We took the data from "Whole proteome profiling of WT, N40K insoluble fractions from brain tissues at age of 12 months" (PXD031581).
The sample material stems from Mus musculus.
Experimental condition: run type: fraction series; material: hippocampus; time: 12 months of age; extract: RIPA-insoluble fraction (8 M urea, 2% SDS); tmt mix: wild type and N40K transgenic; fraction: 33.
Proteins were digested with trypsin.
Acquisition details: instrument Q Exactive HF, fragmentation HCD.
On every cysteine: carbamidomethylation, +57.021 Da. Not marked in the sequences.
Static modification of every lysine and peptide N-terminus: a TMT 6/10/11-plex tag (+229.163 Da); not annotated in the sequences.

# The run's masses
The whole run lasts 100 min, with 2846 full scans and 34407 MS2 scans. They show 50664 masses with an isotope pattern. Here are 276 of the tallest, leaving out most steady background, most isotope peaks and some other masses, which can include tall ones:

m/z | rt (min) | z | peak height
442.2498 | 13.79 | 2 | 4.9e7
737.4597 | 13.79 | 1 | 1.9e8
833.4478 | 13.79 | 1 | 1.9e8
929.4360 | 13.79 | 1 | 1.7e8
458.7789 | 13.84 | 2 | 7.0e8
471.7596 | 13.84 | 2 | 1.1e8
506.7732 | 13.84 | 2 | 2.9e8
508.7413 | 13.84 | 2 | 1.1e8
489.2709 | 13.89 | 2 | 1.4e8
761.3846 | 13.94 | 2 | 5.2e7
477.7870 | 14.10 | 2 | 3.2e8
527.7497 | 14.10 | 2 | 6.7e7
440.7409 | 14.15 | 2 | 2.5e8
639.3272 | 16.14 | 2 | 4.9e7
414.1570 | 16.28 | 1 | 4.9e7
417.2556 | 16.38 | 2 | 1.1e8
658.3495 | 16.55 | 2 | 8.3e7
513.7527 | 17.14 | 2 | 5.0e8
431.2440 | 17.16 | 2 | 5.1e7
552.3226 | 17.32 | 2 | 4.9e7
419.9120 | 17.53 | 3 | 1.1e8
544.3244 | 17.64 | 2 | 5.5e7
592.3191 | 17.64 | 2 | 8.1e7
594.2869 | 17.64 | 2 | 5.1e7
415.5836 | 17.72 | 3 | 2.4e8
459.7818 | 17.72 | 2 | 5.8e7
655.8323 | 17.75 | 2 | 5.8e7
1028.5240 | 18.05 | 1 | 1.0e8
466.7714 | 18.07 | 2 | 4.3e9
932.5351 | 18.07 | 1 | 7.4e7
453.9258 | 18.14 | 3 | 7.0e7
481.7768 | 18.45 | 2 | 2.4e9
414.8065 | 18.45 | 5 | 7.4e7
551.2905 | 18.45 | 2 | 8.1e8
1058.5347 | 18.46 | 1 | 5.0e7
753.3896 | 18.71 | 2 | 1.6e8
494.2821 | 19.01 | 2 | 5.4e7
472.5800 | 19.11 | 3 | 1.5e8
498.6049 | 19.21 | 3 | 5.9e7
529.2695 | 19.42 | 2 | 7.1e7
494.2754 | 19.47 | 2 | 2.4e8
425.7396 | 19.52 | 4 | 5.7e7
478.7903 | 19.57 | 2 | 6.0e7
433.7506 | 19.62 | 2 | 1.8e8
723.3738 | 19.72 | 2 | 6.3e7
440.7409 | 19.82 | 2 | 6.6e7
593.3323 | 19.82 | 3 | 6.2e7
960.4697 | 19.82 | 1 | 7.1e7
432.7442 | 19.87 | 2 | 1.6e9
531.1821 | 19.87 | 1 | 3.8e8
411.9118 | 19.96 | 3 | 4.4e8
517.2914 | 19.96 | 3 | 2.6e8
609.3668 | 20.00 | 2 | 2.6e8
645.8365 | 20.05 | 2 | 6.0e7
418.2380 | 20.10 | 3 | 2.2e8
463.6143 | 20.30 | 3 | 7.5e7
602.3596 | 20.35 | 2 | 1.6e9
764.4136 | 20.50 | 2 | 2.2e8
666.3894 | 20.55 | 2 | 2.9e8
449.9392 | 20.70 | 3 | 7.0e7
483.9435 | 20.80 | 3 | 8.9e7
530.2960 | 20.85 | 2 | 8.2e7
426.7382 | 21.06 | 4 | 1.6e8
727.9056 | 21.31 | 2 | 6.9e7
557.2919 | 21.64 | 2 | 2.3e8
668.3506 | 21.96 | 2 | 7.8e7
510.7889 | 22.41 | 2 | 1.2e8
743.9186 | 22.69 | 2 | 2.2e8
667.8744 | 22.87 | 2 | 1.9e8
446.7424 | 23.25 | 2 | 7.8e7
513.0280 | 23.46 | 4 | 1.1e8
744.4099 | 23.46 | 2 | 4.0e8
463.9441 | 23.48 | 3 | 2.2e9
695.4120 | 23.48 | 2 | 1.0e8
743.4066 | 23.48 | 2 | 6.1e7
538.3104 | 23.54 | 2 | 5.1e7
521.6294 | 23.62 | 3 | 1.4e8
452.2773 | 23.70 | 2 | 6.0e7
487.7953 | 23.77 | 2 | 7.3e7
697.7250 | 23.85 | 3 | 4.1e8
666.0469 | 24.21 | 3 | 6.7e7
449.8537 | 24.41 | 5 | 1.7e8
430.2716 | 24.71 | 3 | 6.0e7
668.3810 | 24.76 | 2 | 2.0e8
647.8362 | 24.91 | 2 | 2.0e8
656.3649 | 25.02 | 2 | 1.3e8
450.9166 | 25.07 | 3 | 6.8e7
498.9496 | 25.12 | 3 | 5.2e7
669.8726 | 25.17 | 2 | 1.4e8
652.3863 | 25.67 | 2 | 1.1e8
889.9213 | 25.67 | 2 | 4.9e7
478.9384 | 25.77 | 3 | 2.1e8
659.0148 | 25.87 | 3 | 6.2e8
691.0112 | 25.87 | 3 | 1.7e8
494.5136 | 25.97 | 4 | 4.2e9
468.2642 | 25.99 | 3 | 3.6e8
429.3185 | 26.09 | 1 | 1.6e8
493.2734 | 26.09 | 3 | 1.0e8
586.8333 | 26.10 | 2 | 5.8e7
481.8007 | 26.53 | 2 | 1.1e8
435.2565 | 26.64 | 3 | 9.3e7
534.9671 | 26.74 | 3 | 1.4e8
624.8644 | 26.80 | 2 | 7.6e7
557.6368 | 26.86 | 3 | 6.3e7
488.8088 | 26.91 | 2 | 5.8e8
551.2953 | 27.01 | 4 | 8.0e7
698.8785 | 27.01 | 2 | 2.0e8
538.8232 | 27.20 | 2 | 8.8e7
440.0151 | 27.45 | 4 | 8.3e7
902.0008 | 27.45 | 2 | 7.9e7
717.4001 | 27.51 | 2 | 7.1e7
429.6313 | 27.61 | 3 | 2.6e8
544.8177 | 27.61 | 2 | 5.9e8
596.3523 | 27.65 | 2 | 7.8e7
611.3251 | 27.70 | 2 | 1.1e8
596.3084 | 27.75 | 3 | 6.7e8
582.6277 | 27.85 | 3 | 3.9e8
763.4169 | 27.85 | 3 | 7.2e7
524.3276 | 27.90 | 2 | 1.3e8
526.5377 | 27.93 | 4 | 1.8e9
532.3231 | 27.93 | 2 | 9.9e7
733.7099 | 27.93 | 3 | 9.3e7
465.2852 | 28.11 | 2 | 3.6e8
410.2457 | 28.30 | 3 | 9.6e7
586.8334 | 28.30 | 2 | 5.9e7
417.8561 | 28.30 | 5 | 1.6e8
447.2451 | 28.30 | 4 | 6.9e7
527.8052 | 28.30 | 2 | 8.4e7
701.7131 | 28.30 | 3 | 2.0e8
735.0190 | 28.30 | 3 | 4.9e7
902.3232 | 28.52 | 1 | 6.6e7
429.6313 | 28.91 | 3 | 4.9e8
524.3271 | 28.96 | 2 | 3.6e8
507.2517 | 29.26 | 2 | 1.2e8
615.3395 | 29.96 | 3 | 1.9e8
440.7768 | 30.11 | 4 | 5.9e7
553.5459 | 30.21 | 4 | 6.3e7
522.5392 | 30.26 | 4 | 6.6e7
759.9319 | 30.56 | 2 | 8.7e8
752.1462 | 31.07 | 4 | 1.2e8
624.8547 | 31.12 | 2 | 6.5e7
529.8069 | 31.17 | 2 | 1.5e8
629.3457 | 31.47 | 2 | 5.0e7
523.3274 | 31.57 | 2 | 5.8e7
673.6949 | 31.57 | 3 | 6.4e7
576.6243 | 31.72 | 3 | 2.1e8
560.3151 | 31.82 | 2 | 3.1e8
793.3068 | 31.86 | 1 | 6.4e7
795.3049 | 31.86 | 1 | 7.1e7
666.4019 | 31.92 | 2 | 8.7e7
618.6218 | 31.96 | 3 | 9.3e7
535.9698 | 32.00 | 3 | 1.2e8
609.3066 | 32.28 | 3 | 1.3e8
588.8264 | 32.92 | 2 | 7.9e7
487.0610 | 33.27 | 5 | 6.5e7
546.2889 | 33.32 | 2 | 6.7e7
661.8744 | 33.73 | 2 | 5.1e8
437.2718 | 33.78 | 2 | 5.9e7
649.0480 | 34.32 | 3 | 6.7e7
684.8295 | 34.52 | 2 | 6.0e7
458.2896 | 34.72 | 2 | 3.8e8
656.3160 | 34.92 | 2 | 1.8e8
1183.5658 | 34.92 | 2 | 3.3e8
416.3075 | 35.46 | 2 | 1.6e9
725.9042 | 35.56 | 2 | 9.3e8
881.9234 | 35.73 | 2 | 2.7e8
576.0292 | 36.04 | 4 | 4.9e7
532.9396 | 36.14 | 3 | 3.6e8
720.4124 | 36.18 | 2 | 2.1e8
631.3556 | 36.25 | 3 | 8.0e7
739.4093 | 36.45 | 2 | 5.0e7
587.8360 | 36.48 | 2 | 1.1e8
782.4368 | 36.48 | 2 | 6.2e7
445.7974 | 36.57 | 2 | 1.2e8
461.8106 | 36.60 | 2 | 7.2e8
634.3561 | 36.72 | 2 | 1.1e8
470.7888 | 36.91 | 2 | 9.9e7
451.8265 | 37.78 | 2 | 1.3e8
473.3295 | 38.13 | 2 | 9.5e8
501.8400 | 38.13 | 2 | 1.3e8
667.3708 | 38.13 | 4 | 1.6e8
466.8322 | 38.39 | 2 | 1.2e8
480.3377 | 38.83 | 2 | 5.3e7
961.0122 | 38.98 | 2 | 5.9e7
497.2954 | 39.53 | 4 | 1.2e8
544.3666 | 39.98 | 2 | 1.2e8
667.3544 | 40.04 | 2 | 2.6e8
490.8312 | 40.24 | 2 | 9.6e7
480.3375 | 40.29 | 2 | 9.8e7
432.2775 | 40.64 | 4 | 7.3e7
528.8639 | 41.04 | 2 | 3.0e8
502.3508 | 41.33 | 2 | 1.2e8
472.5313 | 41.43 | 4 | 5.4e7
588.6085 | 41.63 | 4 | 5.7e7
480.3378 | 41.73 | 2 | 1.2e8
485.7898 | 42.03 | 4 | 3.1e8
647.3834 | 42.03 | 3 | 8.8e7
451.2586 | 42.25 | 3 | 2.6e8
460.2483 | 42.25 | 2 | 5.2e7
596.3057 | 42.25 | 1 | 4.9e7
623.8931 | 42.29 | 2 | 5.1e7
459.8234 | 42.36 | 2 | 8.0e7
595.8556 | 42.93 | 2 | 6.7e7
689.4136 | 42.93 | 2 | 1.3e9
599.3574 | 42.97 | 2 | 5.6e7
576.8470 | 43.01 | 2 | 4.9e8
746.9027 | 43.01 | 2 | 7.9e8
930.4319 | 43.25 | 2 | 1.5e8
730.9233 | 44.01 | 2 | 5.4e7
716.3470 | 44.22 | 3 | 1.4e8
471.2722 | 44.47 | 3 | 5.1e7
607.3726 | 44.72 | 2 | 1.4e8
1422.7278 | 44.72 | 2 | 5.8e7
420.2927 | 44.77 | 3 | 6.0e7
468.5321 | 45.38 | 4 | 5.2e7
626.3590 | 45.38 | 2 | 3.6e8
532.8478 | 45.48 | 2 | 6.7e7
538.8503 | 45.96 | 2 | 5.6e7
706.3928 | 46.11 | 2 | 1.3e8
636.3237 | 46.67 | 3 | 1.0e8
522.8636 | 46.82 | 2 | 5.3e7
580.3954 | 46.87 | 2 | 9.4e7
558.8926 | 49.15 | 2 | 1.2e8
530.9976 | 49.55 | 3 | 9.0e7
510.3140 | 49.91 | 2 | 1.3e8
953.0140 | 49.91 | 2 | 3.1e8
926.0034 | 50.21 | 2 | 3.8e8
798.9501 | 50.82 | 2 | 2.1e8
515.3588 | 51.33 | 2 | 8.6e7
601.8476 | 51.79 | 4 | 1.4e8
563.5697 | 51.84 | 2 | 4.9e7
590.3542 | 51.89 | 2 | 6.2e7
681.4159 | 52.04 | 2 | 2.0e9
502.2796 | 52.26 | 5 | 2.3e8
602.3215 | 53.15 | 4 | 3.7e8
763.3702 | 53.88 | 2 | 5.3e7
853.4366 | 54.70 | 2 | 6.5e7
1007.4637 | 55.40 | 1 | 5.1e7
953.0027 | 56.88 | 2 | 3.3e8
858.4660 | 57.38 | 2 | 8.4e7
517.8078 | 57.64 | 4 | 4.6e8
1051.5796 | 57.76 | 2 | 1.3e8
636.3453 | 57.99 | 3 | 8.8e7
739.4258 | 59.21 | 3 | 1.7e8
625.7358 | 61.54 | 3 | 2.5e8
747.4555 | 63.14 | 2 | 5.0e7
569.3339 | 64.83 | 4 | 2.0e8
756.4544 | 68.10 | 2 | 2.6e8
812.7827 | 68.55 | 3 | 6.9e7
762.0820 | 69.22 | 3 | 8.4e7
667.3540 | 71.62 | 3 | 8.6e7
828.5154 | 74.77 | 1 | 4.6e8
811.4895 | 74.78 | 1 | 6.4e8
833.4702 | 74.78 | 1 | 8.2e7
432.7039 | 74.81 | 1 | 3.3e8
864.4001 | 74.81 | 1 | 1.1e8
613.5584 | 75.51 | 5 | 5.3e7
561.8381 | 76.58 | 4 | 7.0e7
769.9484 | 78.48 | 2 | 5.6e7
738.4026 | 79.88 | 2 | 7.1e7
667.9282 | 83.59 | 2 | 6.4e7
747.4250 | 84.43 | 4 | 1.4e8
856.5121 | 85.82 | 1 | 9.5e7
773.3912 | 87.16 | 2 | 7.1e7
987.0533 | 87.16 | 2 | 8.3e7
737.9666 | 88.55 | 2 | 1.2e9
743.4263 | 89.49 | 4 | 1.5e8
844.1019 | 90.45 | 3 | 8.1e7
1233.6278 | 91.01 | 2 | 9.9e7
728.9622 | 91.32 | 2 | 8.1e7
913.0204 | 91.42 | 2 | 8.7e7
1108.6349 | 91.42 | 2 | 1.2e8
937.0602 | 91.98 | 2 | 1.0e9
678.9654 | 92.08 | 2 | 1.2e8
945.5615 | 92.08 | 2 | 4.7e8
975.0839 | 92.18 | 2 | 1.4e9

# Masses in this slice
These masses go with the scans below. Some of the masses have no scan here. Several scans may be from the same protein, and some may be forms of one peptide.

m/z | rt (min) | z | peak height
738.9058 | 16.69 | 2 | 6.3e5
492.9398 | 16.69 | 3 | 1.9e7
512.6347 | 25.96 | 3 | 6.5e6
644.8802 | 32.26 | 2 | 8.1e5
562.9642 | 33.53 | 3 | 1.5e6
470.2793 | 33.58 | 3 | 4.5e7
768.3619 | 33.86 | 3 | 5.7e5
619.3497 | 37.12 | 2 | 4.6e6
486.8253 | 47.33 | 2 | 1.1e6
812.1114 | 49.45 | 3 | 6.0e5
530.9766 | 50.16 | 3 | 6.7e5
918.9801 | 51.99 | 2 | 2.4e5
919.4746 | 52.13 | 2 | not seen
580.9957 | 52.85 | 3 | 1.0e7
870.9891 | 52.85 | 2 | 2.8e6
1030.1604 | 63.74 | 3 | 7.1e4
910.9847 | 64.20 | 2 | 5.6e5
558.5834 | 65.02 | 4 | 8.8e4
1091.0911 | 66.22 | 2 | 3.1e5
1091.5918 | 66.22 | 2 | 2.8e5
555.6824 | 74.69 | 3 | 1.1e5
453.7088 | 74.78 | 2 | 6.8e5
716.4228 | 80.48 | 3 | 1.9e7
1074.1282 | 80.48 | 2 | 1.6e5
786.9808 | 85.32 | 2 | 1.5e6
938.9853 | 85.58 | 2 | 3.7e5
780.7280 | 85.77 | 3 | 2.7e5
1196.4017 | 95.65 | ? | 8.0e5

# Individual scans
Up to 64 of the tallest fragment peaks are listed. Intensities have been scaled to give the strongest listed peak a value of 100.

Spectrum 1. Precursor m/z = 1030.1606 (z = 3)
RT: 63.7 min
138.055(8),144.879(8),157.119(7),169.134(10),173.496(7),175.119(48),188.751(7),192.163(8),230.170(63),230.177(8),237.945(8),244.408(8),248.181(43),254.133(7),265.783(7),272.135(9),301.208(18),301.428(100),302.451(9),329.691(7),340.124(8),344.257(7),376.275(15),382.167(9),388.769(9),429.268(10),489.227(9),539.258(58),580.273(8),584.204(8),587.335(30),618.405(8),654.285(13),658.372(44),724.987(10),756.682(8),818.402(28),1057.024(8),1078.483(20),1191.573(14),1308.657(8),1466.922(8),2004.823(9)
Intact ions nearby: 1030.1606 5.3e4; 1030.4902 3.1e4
Call: AQSAACMEISLPVTTEETREN[Deamidated]SYNR picked at isotope +1 - very likely, 90%
Explained peaks:
175.12  y1
230.17  whole tag
272.14  y2-NH3
301.21  b1
429.27  b2
539.26  y4
587.34  b4
654.29  y5
658.37  b5
818.40  b6
1078.48  b8
1191.57  b9

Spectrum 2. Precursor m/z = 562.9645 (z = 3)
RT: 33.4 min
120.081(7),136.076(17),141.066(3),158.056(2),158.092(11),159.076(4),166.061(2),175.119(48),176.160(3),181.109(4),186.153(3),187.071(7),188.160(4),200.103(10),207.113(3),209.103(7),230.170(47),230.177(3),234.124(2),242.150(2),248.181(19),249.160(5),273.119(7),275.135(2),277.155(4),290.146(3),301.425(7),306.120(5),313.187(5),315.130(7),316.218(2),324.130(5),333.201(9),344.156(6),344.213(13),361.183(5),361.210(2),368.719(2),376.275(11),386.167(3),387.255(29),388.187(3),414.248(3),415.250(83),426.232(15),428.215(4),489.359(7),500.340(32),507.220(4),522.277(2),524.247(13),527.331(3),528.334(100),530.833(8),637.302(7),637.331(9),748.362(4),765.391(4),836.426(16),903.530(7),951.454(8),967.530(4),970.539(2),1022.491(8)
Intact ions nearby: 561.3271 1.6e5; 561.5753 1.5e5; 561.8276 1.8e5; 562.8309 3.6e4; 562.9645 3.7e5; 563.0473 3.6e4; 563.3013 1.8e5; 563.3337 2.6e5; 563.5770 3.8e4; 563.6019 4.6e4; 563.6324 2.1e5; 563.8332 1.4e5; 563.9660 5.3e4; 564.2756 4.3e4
Call: GGALHADAQLYADR - near certain, 99%
Explained peaks:
136.08  immonium Y
158.09  y1-NH3
159.08  internal AD-CO
175.12  y1
181.11  internal HA-CO
187.07  internal AD
200.10  internal AQ
209.10  internal HA
230.17  whole tag
242.15  internal QL
249.16  internal LY-CO
273.12  y2-NH3
277.16  internal LY
290.15  y2
313.19  internal AQL
315.13  internal DAQ
316.22  a2
324.13  internal HAD
333.20  b5(2+)
344.16  y3-NH3
344.21  b2
361.18  y3
368.72  b6(2+)
386.17  internal ADAQ
387.26  a3
415.25  b3
426.23  b7(2+)
428.22  internal DAQL
500.34  a4
507.22  y4-NH3
524.25  y4
528.33  b4
637.33  y5
748.36  y6-NH3
765.39  y6
836.43  y7
951.45  y8
1022.49  y9

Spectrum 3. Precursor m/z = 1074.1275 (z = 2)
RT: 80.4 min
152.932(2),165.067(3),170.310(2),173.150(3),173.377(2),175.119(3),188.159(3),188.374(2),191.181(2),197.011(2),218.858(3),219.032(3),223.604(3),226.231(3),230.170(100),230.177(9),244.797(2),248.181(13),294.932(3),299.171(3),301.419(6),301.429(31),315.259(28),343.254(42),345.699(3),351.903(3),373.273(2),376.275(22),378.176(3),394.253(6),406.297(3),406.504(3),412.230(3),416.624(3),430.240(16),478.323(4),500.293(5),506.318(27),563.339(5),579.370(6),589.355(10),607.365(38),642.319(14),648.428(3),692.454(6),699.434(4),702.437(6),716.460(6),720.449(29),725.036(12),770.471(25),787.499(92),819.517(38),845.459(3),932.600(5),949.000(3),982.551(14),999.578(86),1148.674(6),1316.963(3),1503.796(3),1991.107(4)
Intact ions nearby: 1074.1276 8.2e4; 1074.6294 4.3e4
Call: LYTLVLTDPDAPSRK - near certain, 99%
Explained peaks:
230.17  whole tag
315.26  a1
343.25  b1
376.28  y1
412.23  internal APSR
478.32  a2
500.29  y7(2+)
506.32  b2
579.37  a3
589.36  b3-H2O
607.37  b3
692.45  a4
699.43  y4-NH3
702.44  b4-H2O
716.46  y4
720.45  b4
770.47  y5-NH3
787.50  y5
819.52  b5
932.60  b6
982.55  y7-NH3
999.58  y7
1148.67  b8

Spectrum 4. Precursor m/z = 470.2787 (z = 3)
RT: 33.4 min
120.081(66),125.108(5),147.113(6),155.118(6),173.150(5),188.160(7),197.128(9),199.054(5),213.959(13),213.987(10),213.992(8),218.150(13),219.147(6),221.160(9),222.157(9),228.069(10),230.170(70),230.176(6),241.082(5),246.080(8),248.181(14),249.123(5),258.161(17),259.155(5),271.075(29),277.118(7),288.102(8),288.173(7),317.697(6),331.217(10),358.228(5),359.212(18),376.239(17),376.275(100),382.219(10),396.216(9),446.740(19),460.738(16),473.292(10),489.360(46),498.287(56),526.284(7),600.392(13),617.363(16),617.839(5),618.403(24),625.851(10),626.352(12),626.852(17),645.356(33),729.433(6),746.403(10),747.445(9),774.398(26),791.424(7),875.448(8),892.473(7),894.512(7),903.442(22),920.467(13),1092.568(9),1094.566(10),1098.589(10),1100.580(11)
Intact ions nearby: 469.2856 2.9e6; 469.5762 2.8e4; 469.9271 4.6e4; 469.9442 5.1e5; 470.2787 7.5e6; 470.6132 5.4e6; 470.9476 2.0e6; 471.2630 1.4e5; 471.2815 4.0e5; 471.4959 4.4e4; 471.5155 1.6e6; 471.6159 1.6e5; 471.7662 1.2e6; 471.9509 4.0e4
Call: ERFEEIK - near certain, 99%
Explained peaks:
120.08  immonium F
230.17  whole tag
249.12  internal FE-CO
258.16  b2(2+)
277.12  internal FE
331.22  a1
359.21  b1
376.28  y1
396.22  b4(2+)
460.74  b5(2+)
489.36  y2
498.29  b2-NH3
600.39  y3-H2O
618.40  y3
645.36  b3-NH3
729.43  y4-H2O
747.45  y4
774.40  b4-NH3
791.42  b4
892.47  a5
894.51  y5
903.44  b5-NH3
920.47  b5

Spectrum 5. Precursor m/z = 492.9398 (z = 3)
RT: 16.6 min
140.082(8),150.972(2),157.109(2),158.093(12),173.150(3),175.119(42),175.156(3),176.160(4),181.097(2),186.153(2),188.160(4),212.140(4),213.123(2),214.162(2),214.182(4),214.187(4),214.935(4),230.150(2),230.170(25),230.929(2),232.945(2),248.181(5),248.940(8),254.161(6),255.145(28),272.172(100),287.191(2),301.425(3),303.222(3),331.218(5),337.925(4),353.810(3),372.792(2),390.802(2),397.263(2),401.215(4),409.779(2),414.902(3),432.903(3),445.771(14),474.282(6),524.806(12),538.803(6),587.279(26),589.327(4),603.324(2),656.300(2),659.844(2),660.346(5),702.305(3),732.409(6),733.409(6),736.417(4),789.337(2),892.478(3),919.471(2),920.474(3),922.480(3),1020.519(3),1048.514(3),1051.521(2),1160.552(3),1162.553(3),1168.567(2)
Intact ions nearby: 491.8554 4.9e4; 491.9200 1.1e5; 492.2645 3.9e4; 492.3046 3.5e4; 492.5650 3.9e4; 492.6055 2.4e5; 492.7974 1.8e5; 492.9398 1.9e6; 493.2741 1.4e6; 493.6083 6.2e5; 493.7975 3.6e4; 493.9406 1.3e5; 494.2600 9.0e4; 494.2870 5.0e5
Call: TKSN[Deamidated]GEEPR - near certain, 99%
Explained peaks:
157.11  y1-H2O
158.09  y1-NH3
175.12  y1
230.17  whole tag
254.16  y2-H2O
255.15  y2-NH3
272.17  y2
303.22  a1
331.22  b1
401.22  y3
445.77  b4(2+)
474.28  b5(2+)
538.80  b6(2+)
587.28  y5
603.32  b7(2+)
702.31  y6
789.34  y7

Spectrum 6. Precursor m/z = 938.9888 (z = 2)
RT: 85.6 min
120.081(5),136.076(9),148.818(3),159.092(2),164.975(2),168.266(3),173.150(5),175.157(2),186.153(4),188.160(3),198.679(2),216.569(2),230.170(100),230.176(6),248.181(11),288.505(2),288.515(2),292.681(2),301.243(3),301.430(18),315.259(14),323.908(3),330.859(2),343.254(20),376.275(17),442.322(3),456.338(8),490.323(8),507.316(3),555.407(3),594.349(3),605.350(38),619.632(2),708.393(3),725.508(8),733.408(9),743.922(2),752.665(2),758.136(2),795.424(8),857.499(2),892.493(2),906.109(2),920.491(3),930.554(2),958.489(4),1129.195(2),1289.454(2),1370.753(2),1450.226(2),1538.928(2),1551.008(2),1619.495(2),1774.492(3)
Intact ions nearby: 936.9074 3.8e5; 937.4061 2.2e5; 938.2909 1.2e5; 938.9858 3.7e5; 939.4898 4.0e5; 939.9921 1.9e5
Call: LFDQWYSNSMK - near certain, 99%
Explained peaks:
120.08  immonium F
136.08  immonium Y
159.09  immonium W
230.17  whole tag
315.26  a1
343.25  b1
376.28  y1
490.32  b2
507.32  y2
594.35  y3
605.35  b3
708.39  y4
733.41  b4
795.42  y5
958.49  y6

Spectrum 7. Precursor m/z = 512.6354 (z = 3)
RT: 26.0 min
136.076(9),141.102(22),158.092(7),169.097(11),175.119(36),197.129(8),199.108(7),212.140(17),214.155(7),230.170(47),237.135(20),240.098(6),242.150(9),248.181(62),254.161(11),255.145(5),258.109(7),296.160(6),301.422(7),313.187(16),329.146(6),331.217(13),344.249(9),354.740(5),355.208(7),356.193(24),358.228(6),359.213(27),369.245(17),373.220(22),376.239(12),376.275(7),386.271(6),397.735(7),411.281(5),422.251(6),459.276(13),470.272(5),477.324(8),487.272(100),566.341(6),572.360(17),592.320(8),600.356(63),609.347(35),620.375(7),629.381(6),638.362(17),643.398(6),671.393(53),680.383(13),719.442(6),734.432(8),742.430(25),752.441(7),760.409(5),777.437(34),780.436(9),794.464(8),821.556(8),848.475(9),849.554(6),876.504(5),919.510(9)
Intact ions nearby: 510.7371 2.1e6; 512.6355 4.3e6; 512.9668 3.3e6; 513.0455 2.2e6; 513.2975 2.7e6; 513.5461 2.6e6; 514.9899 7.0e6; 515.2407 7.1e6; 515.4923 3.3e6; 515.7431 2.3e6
Call: EQLAAPAPRPTR - near certain, 99%
Explained peaks:
141.10  internal AP-CO
158.09  y1-NH3
169.10  internal AP
175.12  y1
199.11  internal PT
214.16  internal QL-CO
230.17  whole tag
242.15  internal QL
254.16  internal PR
313.19  internal QLA
331.22  a1
355.21  y3-H2O
356.19  y3-NH3
359.21  b1
373.22  y3
397.74  y7(2+)
422.25  internal PAPR
459.28  a2
487.27  b2
572.36  a3
600.36  b3
609.35  y5-NH3
643.40  a4
671.39  b4
680.38  y6-NH3
742.43  b5
777.44  y7-NH3
794.46  y7
848.48  y8-NH3
919.51  y9-NH3

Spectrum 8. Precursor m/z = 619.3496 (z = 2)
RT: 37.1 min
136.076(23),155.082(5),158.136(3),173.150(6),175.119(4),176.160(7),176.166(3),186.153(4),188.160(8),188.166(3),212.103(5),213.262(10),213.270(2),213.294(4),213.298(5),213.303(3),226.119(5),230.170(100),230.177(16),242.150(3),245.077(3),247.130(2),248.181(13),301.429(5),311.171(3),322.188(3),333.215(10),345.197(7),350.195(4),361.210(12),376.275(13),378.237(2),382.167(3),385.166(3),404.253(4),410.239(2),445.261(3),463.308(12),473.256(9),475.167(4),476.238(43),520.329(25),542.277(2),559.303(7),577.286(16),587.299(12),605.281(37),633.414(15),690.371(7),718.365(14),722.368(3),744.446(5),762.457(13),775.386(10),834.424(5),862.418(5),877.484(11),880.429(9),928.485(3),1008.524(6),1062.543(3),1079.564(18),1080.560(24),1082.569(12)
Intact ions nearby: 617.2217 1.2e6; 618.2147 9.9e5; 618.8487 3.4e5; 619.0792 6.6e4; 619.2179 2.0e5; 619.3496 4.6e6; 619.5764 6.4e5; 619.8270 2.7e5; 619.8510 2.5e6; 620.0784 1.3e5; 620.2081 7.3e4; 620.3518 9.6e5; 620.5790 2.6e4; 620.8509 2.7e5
Call: MDELGSK - near certain, 99%
Explained peaks:
230.17  whole tag
333.22  a1
361.21  b1
376.28  y1
463.31  y2
476.24  b2
520.33  y3
577.29  a3
605.28  b3
633.41  y4
690.37  a4
718.37  b4
744.45  y5-H2O
762.46  y5
775.39  b5
834.42  a6
862.42  b6
877.48  y6

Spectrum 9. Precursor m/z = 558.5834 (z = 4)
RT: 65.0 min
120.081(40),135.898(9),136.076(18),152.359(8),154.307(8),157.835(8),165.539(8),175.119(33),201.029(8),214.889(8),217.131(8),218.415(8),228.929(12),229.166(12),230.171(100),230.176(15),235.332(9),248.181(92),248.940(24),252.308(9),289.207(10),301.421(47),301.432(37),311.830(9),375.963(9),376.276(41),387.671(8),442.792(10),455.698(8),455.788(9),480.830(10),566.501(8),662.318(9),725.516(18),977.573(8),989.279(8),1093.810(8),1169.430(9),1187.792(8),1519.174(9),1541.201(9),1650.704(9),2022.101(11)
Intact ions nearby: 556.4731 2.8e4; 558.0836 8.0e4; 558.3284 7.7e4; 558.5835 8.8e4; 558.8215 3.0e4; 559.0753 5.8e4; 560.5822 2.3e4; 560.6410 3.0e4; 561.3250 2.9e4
Call: no peptide assigned

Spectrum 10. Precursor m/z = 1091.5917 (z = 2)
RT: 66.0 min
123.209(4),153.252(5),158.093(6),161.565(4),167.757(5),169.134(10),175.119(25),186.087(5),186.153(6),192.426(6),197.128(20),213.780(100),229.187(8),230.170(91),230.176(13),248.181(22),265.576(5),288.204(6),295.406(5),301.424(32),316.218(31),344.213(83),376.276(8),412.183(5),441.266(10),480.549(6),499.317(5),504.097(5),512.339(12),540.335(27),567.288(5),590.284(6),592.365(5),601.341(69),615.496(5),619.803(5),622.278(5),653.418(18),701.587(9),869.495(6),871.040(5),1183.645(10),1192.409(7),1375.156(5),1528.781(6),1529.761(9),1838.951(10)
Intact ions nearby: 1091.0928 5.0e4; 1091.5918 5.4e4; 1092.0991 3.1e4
Call: NPVLSEEPTVLGDGQQLR picked at isotope +1 - near certain, 99%
Explained peaks:
158.09  y1-NH3
169.13  internal PV-CO
175.12  y1
186.09  internal GQ
197.13  internal PV
230.17  whole tag
288.20  y2
316.22  a1
344.21  b1
441.27  b2
512.34  a3
540.34  b3
601.34  y5
653.42  b4
869.50  b6
1183.65  y11

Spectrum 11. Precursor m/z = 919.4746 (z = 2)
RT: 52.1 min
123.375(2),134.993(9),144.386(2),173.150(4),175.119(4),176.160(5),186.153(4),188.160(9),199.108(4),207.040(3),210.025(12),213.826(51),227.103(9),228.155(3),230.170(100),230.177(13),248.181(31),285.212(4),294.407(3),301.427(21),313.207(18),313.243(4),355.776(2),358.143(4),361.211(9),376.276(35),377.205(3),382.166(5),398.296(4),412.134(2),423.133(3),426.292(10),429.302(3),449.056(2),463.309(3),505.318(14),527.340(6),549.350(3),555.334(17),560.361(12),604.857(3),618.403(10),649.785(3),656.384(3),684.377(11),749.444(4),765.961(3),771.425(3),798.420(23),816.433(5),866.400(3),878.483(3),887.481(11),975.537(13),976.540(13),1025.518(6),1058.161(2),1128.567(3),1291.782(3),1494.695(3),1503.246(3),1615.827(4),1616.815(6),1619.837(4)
Call: M[Oxidation]LEEN[Deamidated]PEMLEK - toss-up, 50% or M[Oxidation]LEENPEMLEK picked at isotope +1 - long shot, 35% or something else - long shot, 15%
Explained peaks, assuming the first:
230.17  whole tag
376.28  y1
377.21  b1
426.29  b2-CH4SO
505.32  y2
555.33  b3-CH4SO
618.40  y3
684.38  b4-CH4SO
749.44  y4
878.48  y5
975.54  y6
976.54  y6+i

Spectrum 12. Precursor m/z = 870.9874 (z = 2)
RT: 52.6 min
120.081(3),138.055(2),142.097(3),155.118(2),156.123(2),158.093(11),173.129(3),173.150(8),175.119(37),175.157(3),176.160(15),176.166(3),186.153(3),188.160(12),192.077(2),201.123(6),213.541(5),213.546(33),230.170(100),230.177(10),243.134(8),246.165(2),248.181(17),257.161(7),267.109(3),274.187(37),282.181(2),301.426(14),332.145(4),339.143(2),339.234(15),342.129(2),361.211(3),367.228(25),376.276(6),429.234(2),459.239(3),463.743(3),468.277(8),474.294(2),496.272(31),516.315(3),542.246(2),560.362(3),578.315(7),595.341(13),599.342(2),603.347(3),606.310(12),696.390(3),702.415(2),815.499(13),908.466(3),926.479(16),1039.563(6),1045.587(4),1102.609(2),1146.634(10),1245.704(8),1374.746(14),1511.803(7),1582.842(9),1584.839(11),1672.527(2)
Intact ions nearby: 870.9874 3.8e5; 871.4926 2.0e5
Call: HEVTTEIVSLEVR - near certain, 99%
Explained peaks:
158.09  y1-NH3
173.13  internal VT-CO
175.12  y1
201.12  internal VT
230.17  whole tag
243.13  internal EI
257.16  y2-NH3
274.19  y2
332.15  internal TTE
339.23  a1
367.23  b1
429.23  internal EIVS
463.74  b6(2+)
468.28  a2
496.27  b2
516.32  y4
595.34  b3
603.35  y5
696.39  b4
702.42  y6
815.50  y7
908.47  b6-H2O
926.48  b6
1039.56  b7
1045.59  y9
1146.63  y10
1245.70  y11
1374.75  y12

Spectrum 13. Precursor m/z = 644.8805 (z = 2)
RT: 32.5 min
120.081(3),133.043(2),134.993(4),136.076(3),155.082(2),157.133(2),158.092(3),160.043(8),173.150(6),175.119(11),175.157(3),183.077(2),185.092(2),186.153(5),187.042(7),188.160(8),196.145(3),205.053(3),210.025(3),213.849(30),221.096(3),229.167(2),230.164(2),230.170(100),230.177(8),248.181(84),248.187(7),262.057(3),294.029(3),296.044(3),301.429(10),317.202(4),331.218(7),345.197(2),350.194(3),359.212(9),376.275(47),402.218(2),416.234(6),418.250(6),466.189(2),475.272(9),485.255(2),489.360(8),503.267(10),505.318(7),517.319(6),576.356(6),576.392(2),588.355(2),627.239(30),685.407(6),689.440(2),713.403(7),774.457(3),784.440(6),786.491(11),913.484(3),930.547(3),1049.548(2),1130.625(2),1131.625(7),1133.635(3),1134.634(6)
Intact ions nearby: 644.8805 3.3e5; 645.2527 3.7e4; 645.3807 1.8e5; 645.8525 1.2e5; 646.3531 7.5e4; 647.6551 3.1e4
Call: EGSPLAEK - near certain, 99%
Explained peaks:
230.17  whole tag
331.22  a1
359.21  b1
376.28  y1
416.23  b2
475.27  a3
485.26  b3-H2O
503.27  b3
505.32  y2
576.36  y3
685.41  a5
689.44  y4
713.40  b5
784.44  b6
786.49  y5
913.48  b7
930.55  y7

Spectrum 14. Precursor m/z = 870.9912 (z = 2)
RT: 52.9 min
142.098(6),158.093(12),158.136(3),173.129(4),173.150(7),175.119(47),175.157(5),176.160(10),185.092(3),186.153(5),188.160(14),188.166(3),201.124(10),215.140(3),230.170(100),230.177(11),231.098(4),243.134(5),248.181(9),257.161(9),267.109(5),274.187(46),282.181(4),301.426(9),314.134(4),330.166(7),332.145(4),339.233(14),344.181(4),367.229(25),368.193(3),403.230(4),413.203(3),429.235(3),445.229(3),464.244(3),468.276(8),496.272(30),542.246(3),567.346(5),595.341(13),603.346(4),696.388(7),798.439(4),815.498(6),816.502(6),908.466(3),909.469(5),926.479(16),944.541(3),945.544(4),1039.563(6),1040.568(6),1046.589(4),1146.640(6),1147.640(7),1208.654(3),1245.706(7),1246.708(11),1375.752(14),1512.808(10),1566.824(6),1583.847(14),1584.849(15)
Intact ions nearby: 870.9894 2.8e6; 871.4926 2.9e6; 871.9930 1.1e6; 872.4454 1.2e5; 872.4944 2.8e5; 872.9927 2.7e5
Same precursor as scan 12 and at about the same time. Recurring here: that scan's b6, b7, y1, y2, y5, y7, y10 and y11.
Call: HEVTTEIVSLEVR - near certain, 99%
Explained peaks:
158.09  y1-NH3
173.13  internal VT-CO
175.12  y1
201.12  internal VT
215.14  internal EI-CO
230.17  whole tag
231.10  internal TE
243.13  internal EI
257.16  y2-NH3
274.19  y2
314.13  internal TTE-H2O
330.17  internal EVT
332.15  internal TTE
339.23  a1
344.18  internal TEI
367.23  b1
403.23  y3
429.24  internal EIVS
445.23  internal TTEI
468.28  a2
496.27  b2
567.35  a3
595.34  b3
603.35  y5
696.39  b4
815.50  y7
816.50  y7+i
908.47  b6-H2O
926.48  b6
944.54  y8
1039.56  b7
1040.57  b7+i
1146.64  y10
1147.64  y10+i
1245.71  y11

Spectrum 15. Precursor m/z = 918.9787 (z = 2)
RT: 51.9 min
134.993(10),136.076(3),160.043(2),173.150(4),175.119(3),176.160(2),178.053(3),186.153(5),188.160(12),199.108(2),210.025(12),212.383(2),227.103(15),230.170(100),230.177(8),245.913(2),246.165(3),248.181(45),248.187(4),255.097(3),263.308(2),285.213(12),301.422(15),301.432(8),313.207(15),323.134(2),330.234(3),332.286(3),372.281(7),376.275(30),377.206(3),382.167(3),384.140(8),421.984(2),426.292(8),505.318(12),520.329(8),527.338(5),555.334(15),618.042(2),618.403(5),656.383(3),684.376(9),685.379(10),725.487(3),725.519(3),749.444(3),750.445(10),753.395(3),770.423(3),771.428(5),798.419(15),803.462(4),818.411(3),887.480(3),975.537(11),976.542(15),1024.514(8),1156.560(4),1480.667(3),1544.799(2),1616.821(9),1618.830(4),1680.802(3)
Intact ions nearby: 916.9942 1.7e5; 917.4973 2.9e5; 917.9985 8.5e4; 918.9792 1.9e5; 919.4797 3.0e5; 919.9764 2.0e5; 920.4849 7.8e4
Call: M[Oxidation]LEENPEMLEK - very likely, 90%
Explained peaks:
230.17  whole tag
376.28  y1
377.21  b1
426.29  b2-CH4SO
505.32  y2
555.33  b3-CH4SO
618.40  y3
684.38  b4-CH4SO
749.44  y4
798.42  b5-CH4SO
975.54  y6
1024.51  b7-CH4SO

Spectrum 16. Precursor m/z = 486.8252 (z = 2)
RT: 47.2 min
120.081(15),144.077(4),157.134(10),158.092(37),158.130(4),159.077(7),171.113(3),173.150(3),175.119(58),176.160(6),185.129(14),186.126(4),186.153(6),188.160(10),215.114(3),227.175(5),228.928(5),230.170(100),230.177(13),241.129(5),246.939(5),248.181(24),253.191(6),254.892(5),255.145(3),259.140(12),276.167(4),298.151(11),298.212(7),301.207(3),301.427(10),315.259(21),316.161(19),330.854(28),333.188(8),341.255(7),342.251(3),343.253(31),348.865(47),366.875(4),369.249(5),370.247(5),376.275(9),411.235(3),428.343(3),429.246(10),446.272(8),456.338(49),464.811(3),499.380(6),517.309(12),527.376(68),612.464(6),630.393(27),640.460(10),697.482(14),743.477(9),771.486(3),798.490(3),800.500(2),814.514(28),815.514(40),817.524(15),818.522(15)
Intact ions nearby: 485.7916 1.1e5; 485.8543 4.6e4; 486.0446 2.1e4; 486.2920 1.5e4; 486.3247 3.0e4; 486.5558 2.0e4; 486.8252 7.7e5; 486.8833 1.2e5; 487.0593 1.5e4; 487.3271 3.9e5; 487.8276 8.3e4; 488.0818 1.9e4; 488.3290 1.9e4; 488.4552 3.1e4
Call: ILAIGTR - near certain, 99%
Explained peaks:
157.13  internal LA-CO
158.09  y1-NH3
159.08  internal GT
171.11  internal IG
175.12  y1
185.13  internal LA
230.17  whole tag
259.14  y2-NH3
276.17  y2
298.21  internal LAI
315.26  a1
316.16  y3-NH3
333.19  y3
343.25  b1
428.34  a2
429.25  y4-NH3
446.27  y4
456.34  b2
499.38  a3
517.31  y5
527.38  b3
612.46  a4
630.39  y6
640.46  b4
697.48  b5

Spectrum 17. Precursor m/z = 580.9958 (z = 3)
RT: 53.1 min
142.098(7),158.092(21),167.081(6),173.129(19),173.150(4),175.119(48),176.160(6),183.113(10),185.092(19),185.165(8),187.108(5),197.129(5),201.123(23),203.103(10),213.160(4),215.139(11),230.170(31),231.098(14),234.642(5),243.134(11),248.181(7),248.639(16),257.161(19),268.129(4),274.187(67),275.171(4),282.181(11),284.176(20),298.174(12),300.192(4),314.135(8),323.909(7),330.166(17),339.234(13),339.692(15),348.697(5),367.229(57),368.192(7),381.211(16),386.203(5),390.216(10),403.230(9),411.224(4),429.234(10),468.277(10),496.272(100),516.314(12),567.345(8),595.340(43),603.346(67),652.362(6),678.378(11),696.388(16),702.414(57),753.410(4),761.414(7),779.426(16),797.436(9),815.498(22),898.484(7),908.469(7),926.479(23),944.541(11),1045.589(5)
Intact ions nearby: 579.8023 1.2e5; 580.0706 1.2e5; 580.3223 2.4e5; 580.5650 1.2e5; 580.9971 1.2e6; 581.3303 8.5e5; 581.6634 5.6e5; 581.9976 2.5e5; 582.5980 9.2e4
Same neutral mass as scan 14, in a different charge state and at about the same time. Shared peaks include that scan's b4, b6, y1, y2, y3, y5, y7 and y8.
Call: HEVTTEIVSLEVR - near certain, 99%
Explained peaks:
158.09  y1-NH3
173.13  internal VT-CO
175.12  y1
183.11  internal VT-H2O
185.09  internal TT-H2O
185.17  internal IV-CO
187.11  internal VS
201.12  internal VT
203.10  internal TT
213.16  internal IV
215.14  internal EI-CO
230.17  whole tag
231.10  internal TE
243.13  internal EI
248.64  b2(2+)
257.16  y2-NH3
274.19  y2
282.18  internal IVS-H2O
298.17  b3(2+)
300.19  internal IVS
330.17  internal EVT
339.23  a1
339.69  b4-H2O(2+)
348.70  b4(2+)
367.23  b1
386.20  y3-NH3
390.22  b5-H2O(2+)
403.23  y3
429.23  internal EIVS
468.28  a2
496.27  b2
516.31  y4
567.35  a3
595.34  b3
603.35  y5
678.38  b4-H2O
696.39  b4
702.41  y6
779.43  b5-H2O
797.44  b5
815.50  y7
898.48  a6
908.47  b6-H2O
926.48  b6
944.54  y8
1045.59  y9

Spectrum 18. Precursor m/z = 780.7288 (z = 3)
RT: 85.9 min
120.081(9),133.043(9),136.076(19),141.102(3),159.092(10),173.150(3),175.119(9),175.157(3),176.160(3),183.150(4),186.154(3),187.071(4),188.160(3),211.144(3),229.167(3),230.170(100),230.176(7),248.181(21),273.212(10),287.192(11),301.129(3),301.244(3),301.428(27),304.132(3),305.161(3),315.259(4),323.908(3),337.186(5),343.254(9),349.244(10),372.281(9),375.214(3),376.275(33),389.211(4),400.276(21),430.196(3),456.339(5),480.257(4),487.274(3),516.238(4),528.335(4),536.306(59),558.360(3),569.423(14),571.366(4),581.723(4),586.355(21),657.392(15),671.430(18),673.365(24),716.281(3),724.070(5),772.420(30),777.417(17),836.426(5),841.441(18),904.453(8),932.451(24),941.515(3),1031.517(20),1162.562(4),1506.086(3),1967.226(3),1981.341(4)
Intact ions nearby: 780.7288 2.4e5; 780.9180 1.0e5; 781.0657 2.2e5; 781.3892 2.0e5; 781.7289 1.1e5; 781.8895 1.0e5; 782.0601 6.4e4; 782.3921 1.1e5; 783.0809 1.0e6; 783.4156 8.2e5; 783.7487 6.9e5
Call: GLWADCVMATGLYHCK - near certain, 99%
Explained peaks:
133.04  immonium C(cam)
136.08  immonium Y
159.09  immonium W
187.07  internal AD
230.17  whole tag
287.19  b1
301.13  internal YH
304.13  internal MAT
337.19  y3(2+)
372.28  a2
376.28  y1
400.28  b2
536.31  y2
558.36  a3
586.36  b3
657.39  b4
673.37  y3
772.42  b5
836.43  y4
904.45  a6
932.45  b6
1031.52  b7
1162.56  b8

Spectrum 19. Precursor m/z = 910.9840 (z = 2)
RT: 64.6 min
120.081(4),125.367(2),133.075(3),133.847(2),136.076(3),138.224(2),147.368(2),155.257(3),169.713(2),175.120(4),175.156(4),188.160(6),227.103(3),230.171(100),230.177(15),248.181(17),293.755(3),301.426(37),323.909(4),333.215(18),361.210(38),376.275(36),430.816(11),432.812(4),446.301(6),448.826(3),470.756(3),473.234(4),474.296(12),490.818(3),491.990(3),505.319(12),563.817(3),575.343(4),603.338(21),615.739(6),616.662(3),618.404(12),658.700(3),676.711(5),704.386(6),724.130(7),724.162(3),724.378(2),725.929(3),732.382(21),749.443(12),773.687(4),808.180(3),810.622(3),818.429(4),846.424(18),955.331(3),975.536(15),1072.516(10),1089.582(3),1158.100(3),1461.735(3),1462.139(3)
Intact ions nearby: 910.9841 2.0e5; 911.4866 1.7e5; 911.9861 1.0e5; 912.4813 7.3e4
Compared with scan 15, this peptide measures about 15.99 Da lighter. Recurring here: scan 15's y1, y2, y3, y4 and y6. Shifted by that mass: that scan's b1 to 361.21.
Call: MLEENPEMLEK - near certain, 99%
Explained peaks:
227.10  internal PE
230.17  whole tag
333.22  a1
361.21  b1
376.28  y1
446.30  a2
474.30  b2
505.32  y2
575.34  a3
603.34  b3
618.40  y3
704.39  a4
732.38  b4
749.44  y4
818.43  a5
846.42  b5
975.54  y6
1072.52  b7
1089.58  y7

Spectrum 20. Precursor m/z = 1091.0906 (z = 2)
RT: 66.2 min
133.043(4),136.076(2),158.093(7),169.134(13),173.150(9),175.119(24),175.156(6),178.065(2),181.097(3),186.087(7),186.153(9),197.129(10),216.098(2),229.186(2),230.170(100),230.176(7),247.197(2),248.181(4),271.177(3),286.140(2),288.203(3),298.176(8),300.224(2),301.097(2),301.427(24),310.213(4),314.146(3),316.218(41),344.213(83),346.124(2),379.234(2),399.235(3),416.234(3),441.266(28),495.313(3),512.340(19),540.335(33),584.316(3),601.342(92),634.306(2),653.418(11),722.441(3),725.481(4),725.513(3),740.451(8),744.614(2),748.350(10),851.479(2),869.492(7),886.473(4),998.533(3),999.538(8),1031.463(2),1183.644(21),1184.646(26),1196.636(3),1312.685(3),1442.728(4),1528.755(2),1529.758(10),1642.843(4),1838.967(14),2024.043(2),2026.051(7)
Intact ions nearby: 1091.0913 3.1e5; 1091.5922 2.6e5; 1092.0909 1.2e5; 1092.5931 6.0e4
Call: NPVLSEEPTVLGDGQQLR - near certain, 99%
Explained peaks:
158.09  y1-NH3
169.13  internal PV-CO
175.12  y1
186.09  internal GQ
197.13  internal PV
230.17  whole tag
271.18  y2-NH3
286.14  internal LGD
288.20  y2
298.18  internal PTV
310.21  internal PVL
314.15  internal GQQ
316.22  a1
344.21  b1
346.12  internal SEE
399.24  y3-NH3
441.27  b2
512.34  a3
540.34  b3
584.32  y5-NH3
601.34  y5
653.42  b4
722.44  b5-H2O
740.45  b5
851.48  b6-H2O
869.49  b6
886.47  y8
998.53  b7
1183.64  y11
1184.65  y11+i
1196.64  b9
1312.69  y12
1528.76  y14

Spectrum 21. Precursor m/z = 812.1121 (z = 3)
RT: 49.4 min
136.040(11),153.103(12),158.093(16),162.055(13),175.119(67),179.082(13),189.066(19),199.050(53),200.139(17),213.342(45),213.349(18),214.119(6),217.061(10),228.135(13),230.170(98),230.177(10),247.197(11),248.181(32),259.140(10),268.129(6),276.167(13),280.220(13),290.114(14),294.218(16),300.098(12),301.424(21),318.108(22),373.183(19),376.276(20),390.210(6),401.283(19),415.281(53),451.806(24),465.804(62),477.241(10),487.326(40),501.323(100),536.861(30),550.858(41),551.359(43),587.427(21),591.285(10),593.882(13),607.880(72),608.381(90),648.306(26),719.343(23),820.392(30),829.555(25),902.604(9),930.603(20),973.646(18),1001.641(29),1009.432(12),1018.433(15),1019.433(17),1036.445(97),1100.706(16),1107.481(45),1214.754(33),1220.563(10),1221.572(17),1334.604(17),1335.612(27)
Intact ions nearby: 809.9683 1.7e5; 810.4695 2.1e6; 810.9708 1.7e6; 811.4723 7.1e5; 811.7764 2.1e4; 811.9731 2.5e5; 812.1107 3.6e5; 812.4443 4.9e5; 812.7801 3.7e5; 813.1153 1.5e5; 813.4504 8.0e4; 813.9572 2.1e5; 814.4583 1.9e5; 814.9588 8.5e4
Call: not identified

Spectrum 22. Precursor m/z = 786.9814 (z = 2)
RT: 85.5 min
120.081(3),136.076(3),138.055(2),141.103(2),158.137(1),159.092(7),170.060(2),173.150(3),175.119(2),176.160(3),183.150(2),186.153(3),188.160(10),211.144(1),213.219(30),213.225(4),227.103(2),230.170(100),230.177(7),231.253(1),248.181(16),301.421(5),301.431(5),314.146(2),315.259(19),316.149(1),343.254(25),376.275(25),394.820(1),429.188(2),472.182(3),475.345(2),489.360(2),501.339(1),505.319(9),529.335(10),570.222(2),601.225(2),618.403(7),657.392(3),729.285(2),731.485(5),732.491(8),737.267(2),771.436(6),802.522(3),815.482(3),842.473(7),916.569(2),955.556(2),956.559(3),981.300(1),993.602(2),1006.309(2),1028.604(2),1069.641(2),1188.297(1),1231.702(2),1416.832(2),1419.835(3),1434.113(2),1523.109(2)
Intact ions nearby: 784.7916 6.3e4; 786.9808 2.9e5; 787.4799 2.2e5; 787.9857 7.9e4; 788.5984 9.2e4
Call: LWQNALLEK - near certain, 99%
Explained peaks:
159.09  immonium W
230.17  whole tag
314.15  internal QNA
315.26  a1
343.25  b1
376.28  y1
429.19  internal WQN
501.34  a2
505.32  y2
529.34  b2
618.40  y3
657.39  b3
731.49  y4
771.44  b4
802.52  y5
842.47  b5
916.57  y6
955.56  b6

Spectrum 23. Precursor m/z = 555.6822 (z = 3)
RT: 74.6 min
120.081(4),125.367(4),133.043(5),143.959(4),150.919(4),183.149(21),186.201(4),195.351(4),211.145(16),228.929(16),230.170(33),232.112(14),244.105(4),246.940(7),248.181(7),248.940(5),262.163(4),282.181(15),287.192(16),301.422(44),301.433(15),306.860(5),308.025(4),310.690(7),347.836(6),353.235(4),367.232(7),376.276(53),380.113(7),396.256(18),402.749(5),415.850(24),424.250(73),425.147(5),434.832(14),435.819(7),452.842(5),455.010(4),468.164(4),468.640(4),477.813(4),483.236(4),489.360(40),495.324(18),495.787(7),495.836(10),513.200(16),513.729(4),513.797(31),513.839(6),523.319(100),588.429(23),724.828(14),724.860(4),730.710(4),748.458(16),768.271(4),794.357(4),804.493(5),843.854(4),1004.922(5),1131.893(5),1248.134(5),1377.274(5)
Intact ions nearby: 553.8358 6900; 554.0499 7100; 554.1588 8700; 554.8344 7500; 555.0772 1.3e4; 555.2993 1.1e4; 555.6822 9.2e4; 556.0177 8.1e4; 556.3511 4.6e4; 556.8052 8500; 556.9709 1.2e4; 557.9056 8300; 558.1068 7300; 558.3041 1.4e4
Call: GHVPLALCVLK - near certain, 99%
Explained peaks:
133.04  immonium C(cam)
183.15  internal PL-CO
211.15  internal PL
230.17  whole tag
262.16  b3(2+)
282.18  internal PLA
287.19  b1
310.69  b4(2+)
367.23  b5(2+)
376.28  y1
396.26  a2
402.75  b6(2+)
424.25  b2
489.36  y2
495.32  a3
523.32  b3
588.43  y3
748.46  y4
804.49  b6

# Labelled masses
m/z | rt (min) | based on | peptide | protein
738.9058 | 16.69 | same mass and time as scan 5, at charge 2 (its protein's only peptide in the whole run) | TKSN[Deamidated]GEEPR | Slc1a3 (rests on one peptide)
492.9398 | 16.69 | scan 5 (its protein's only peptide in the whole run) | TKSN[Deamidated]GEEPR | Slc1a3 (rests on one peptide)
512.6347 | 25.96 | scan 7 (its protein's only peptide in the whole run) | EQLAAPAPRPTR | Agap1 (rests on one peptide)
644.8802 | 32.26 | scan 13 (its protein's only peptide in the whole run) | EGSPLAEK | Ttll1 (rests on one peptide)
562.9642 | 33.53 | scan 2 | GGALHADAQLYADR | Cadps2
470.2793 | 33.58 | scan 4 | ERFEEIK | Cadps2 (or a close relative)
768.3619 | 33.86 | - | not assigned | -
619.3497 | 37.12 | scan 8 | MDELGSK | Cldn11
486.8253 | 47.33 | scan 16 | ILAIGTR | Stxbp5l (or a close relative)
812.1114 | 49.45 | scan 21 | not assigned | -
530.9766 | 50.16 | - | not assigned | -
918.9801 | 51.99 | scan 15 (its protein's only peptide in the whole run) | M[Oxidation]LEENPEMLEK | Frmpd4 (rests on one peptide)
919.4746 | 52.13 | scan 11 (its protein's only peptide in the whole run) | M[Oxidation]LEEN[Deamidated]PEMLEK (uncertain) | Frmpd4 (rests on one peptide)
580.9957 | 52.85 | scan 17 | HEVTTEIVSLEVR | Stxbp5l
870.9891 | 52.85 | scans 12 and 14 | HEVTTEIVSLEVR | Stxbp5l
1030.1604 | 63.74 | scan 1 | AQSAACMEISLPVTTEETREN[Deamidated]SYNR picked at isotope +1 | Stxbp5l
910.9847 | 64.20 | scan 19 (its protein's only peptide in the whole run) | MLEENPEMLEK | Frmpd4 (rests on one peptide)
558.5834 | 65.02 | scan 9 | not assigned | -
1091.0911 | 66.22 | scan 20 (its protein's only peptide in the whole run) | NPVLSEEPTVLGDGQQLR | Spice1 (rests on one peptide)
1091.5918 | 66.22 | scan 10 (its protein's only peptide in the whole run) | NPVLSEEPTVLGDGQQLR picked at isotope +1 | Spice1 (rests on one peptide)
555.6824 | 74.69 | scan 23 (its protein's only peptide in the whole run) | GHVPLALCVLK | Acss3 (rests on one peptide)
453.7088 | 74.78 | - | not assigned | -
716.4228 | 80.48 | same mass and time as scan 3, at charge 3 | LYTLVLTDPDAPSRK | Pebp1
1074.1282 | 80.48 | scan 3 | LYTLVLTDPDAPSRK | Pebp1
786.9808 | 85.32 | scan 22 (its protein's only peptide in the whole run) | LWQNALLEK | Gramd1b (or a close relative) (rests on one peptide)
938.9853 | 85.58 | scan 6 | LFDQWYSNSMK | Cadps2
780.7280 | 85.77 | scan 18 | GLWADCVMATGLYHCK | Cldn11
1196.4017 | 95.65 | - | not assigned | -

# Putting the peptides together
- Scans 1, 12, 14, 16 and 17: 3 peptides of Syntaxin-binding protein 5-like (Stxbp5l, Q5DQR4). These scans cover residues 83-89, 545-557 and 790-814 of its 1185 residues. 1 of the peptides could also come from a close relative.
- Scans 2, 4 and 6: 3 peptides of Calcium-dependent secretion activator 2 (Cadps2, Q8BYR5). These scans cover residues 612-625, 743-749 and 1203-1213 of its 1297 residues. 1 of the peptides could also come from a close relative.
- Scans 8 and 18: 2 peptides of Claudin-11 (Cldn11, Q60771). These scans cover residues 44-66 of its 207 residues.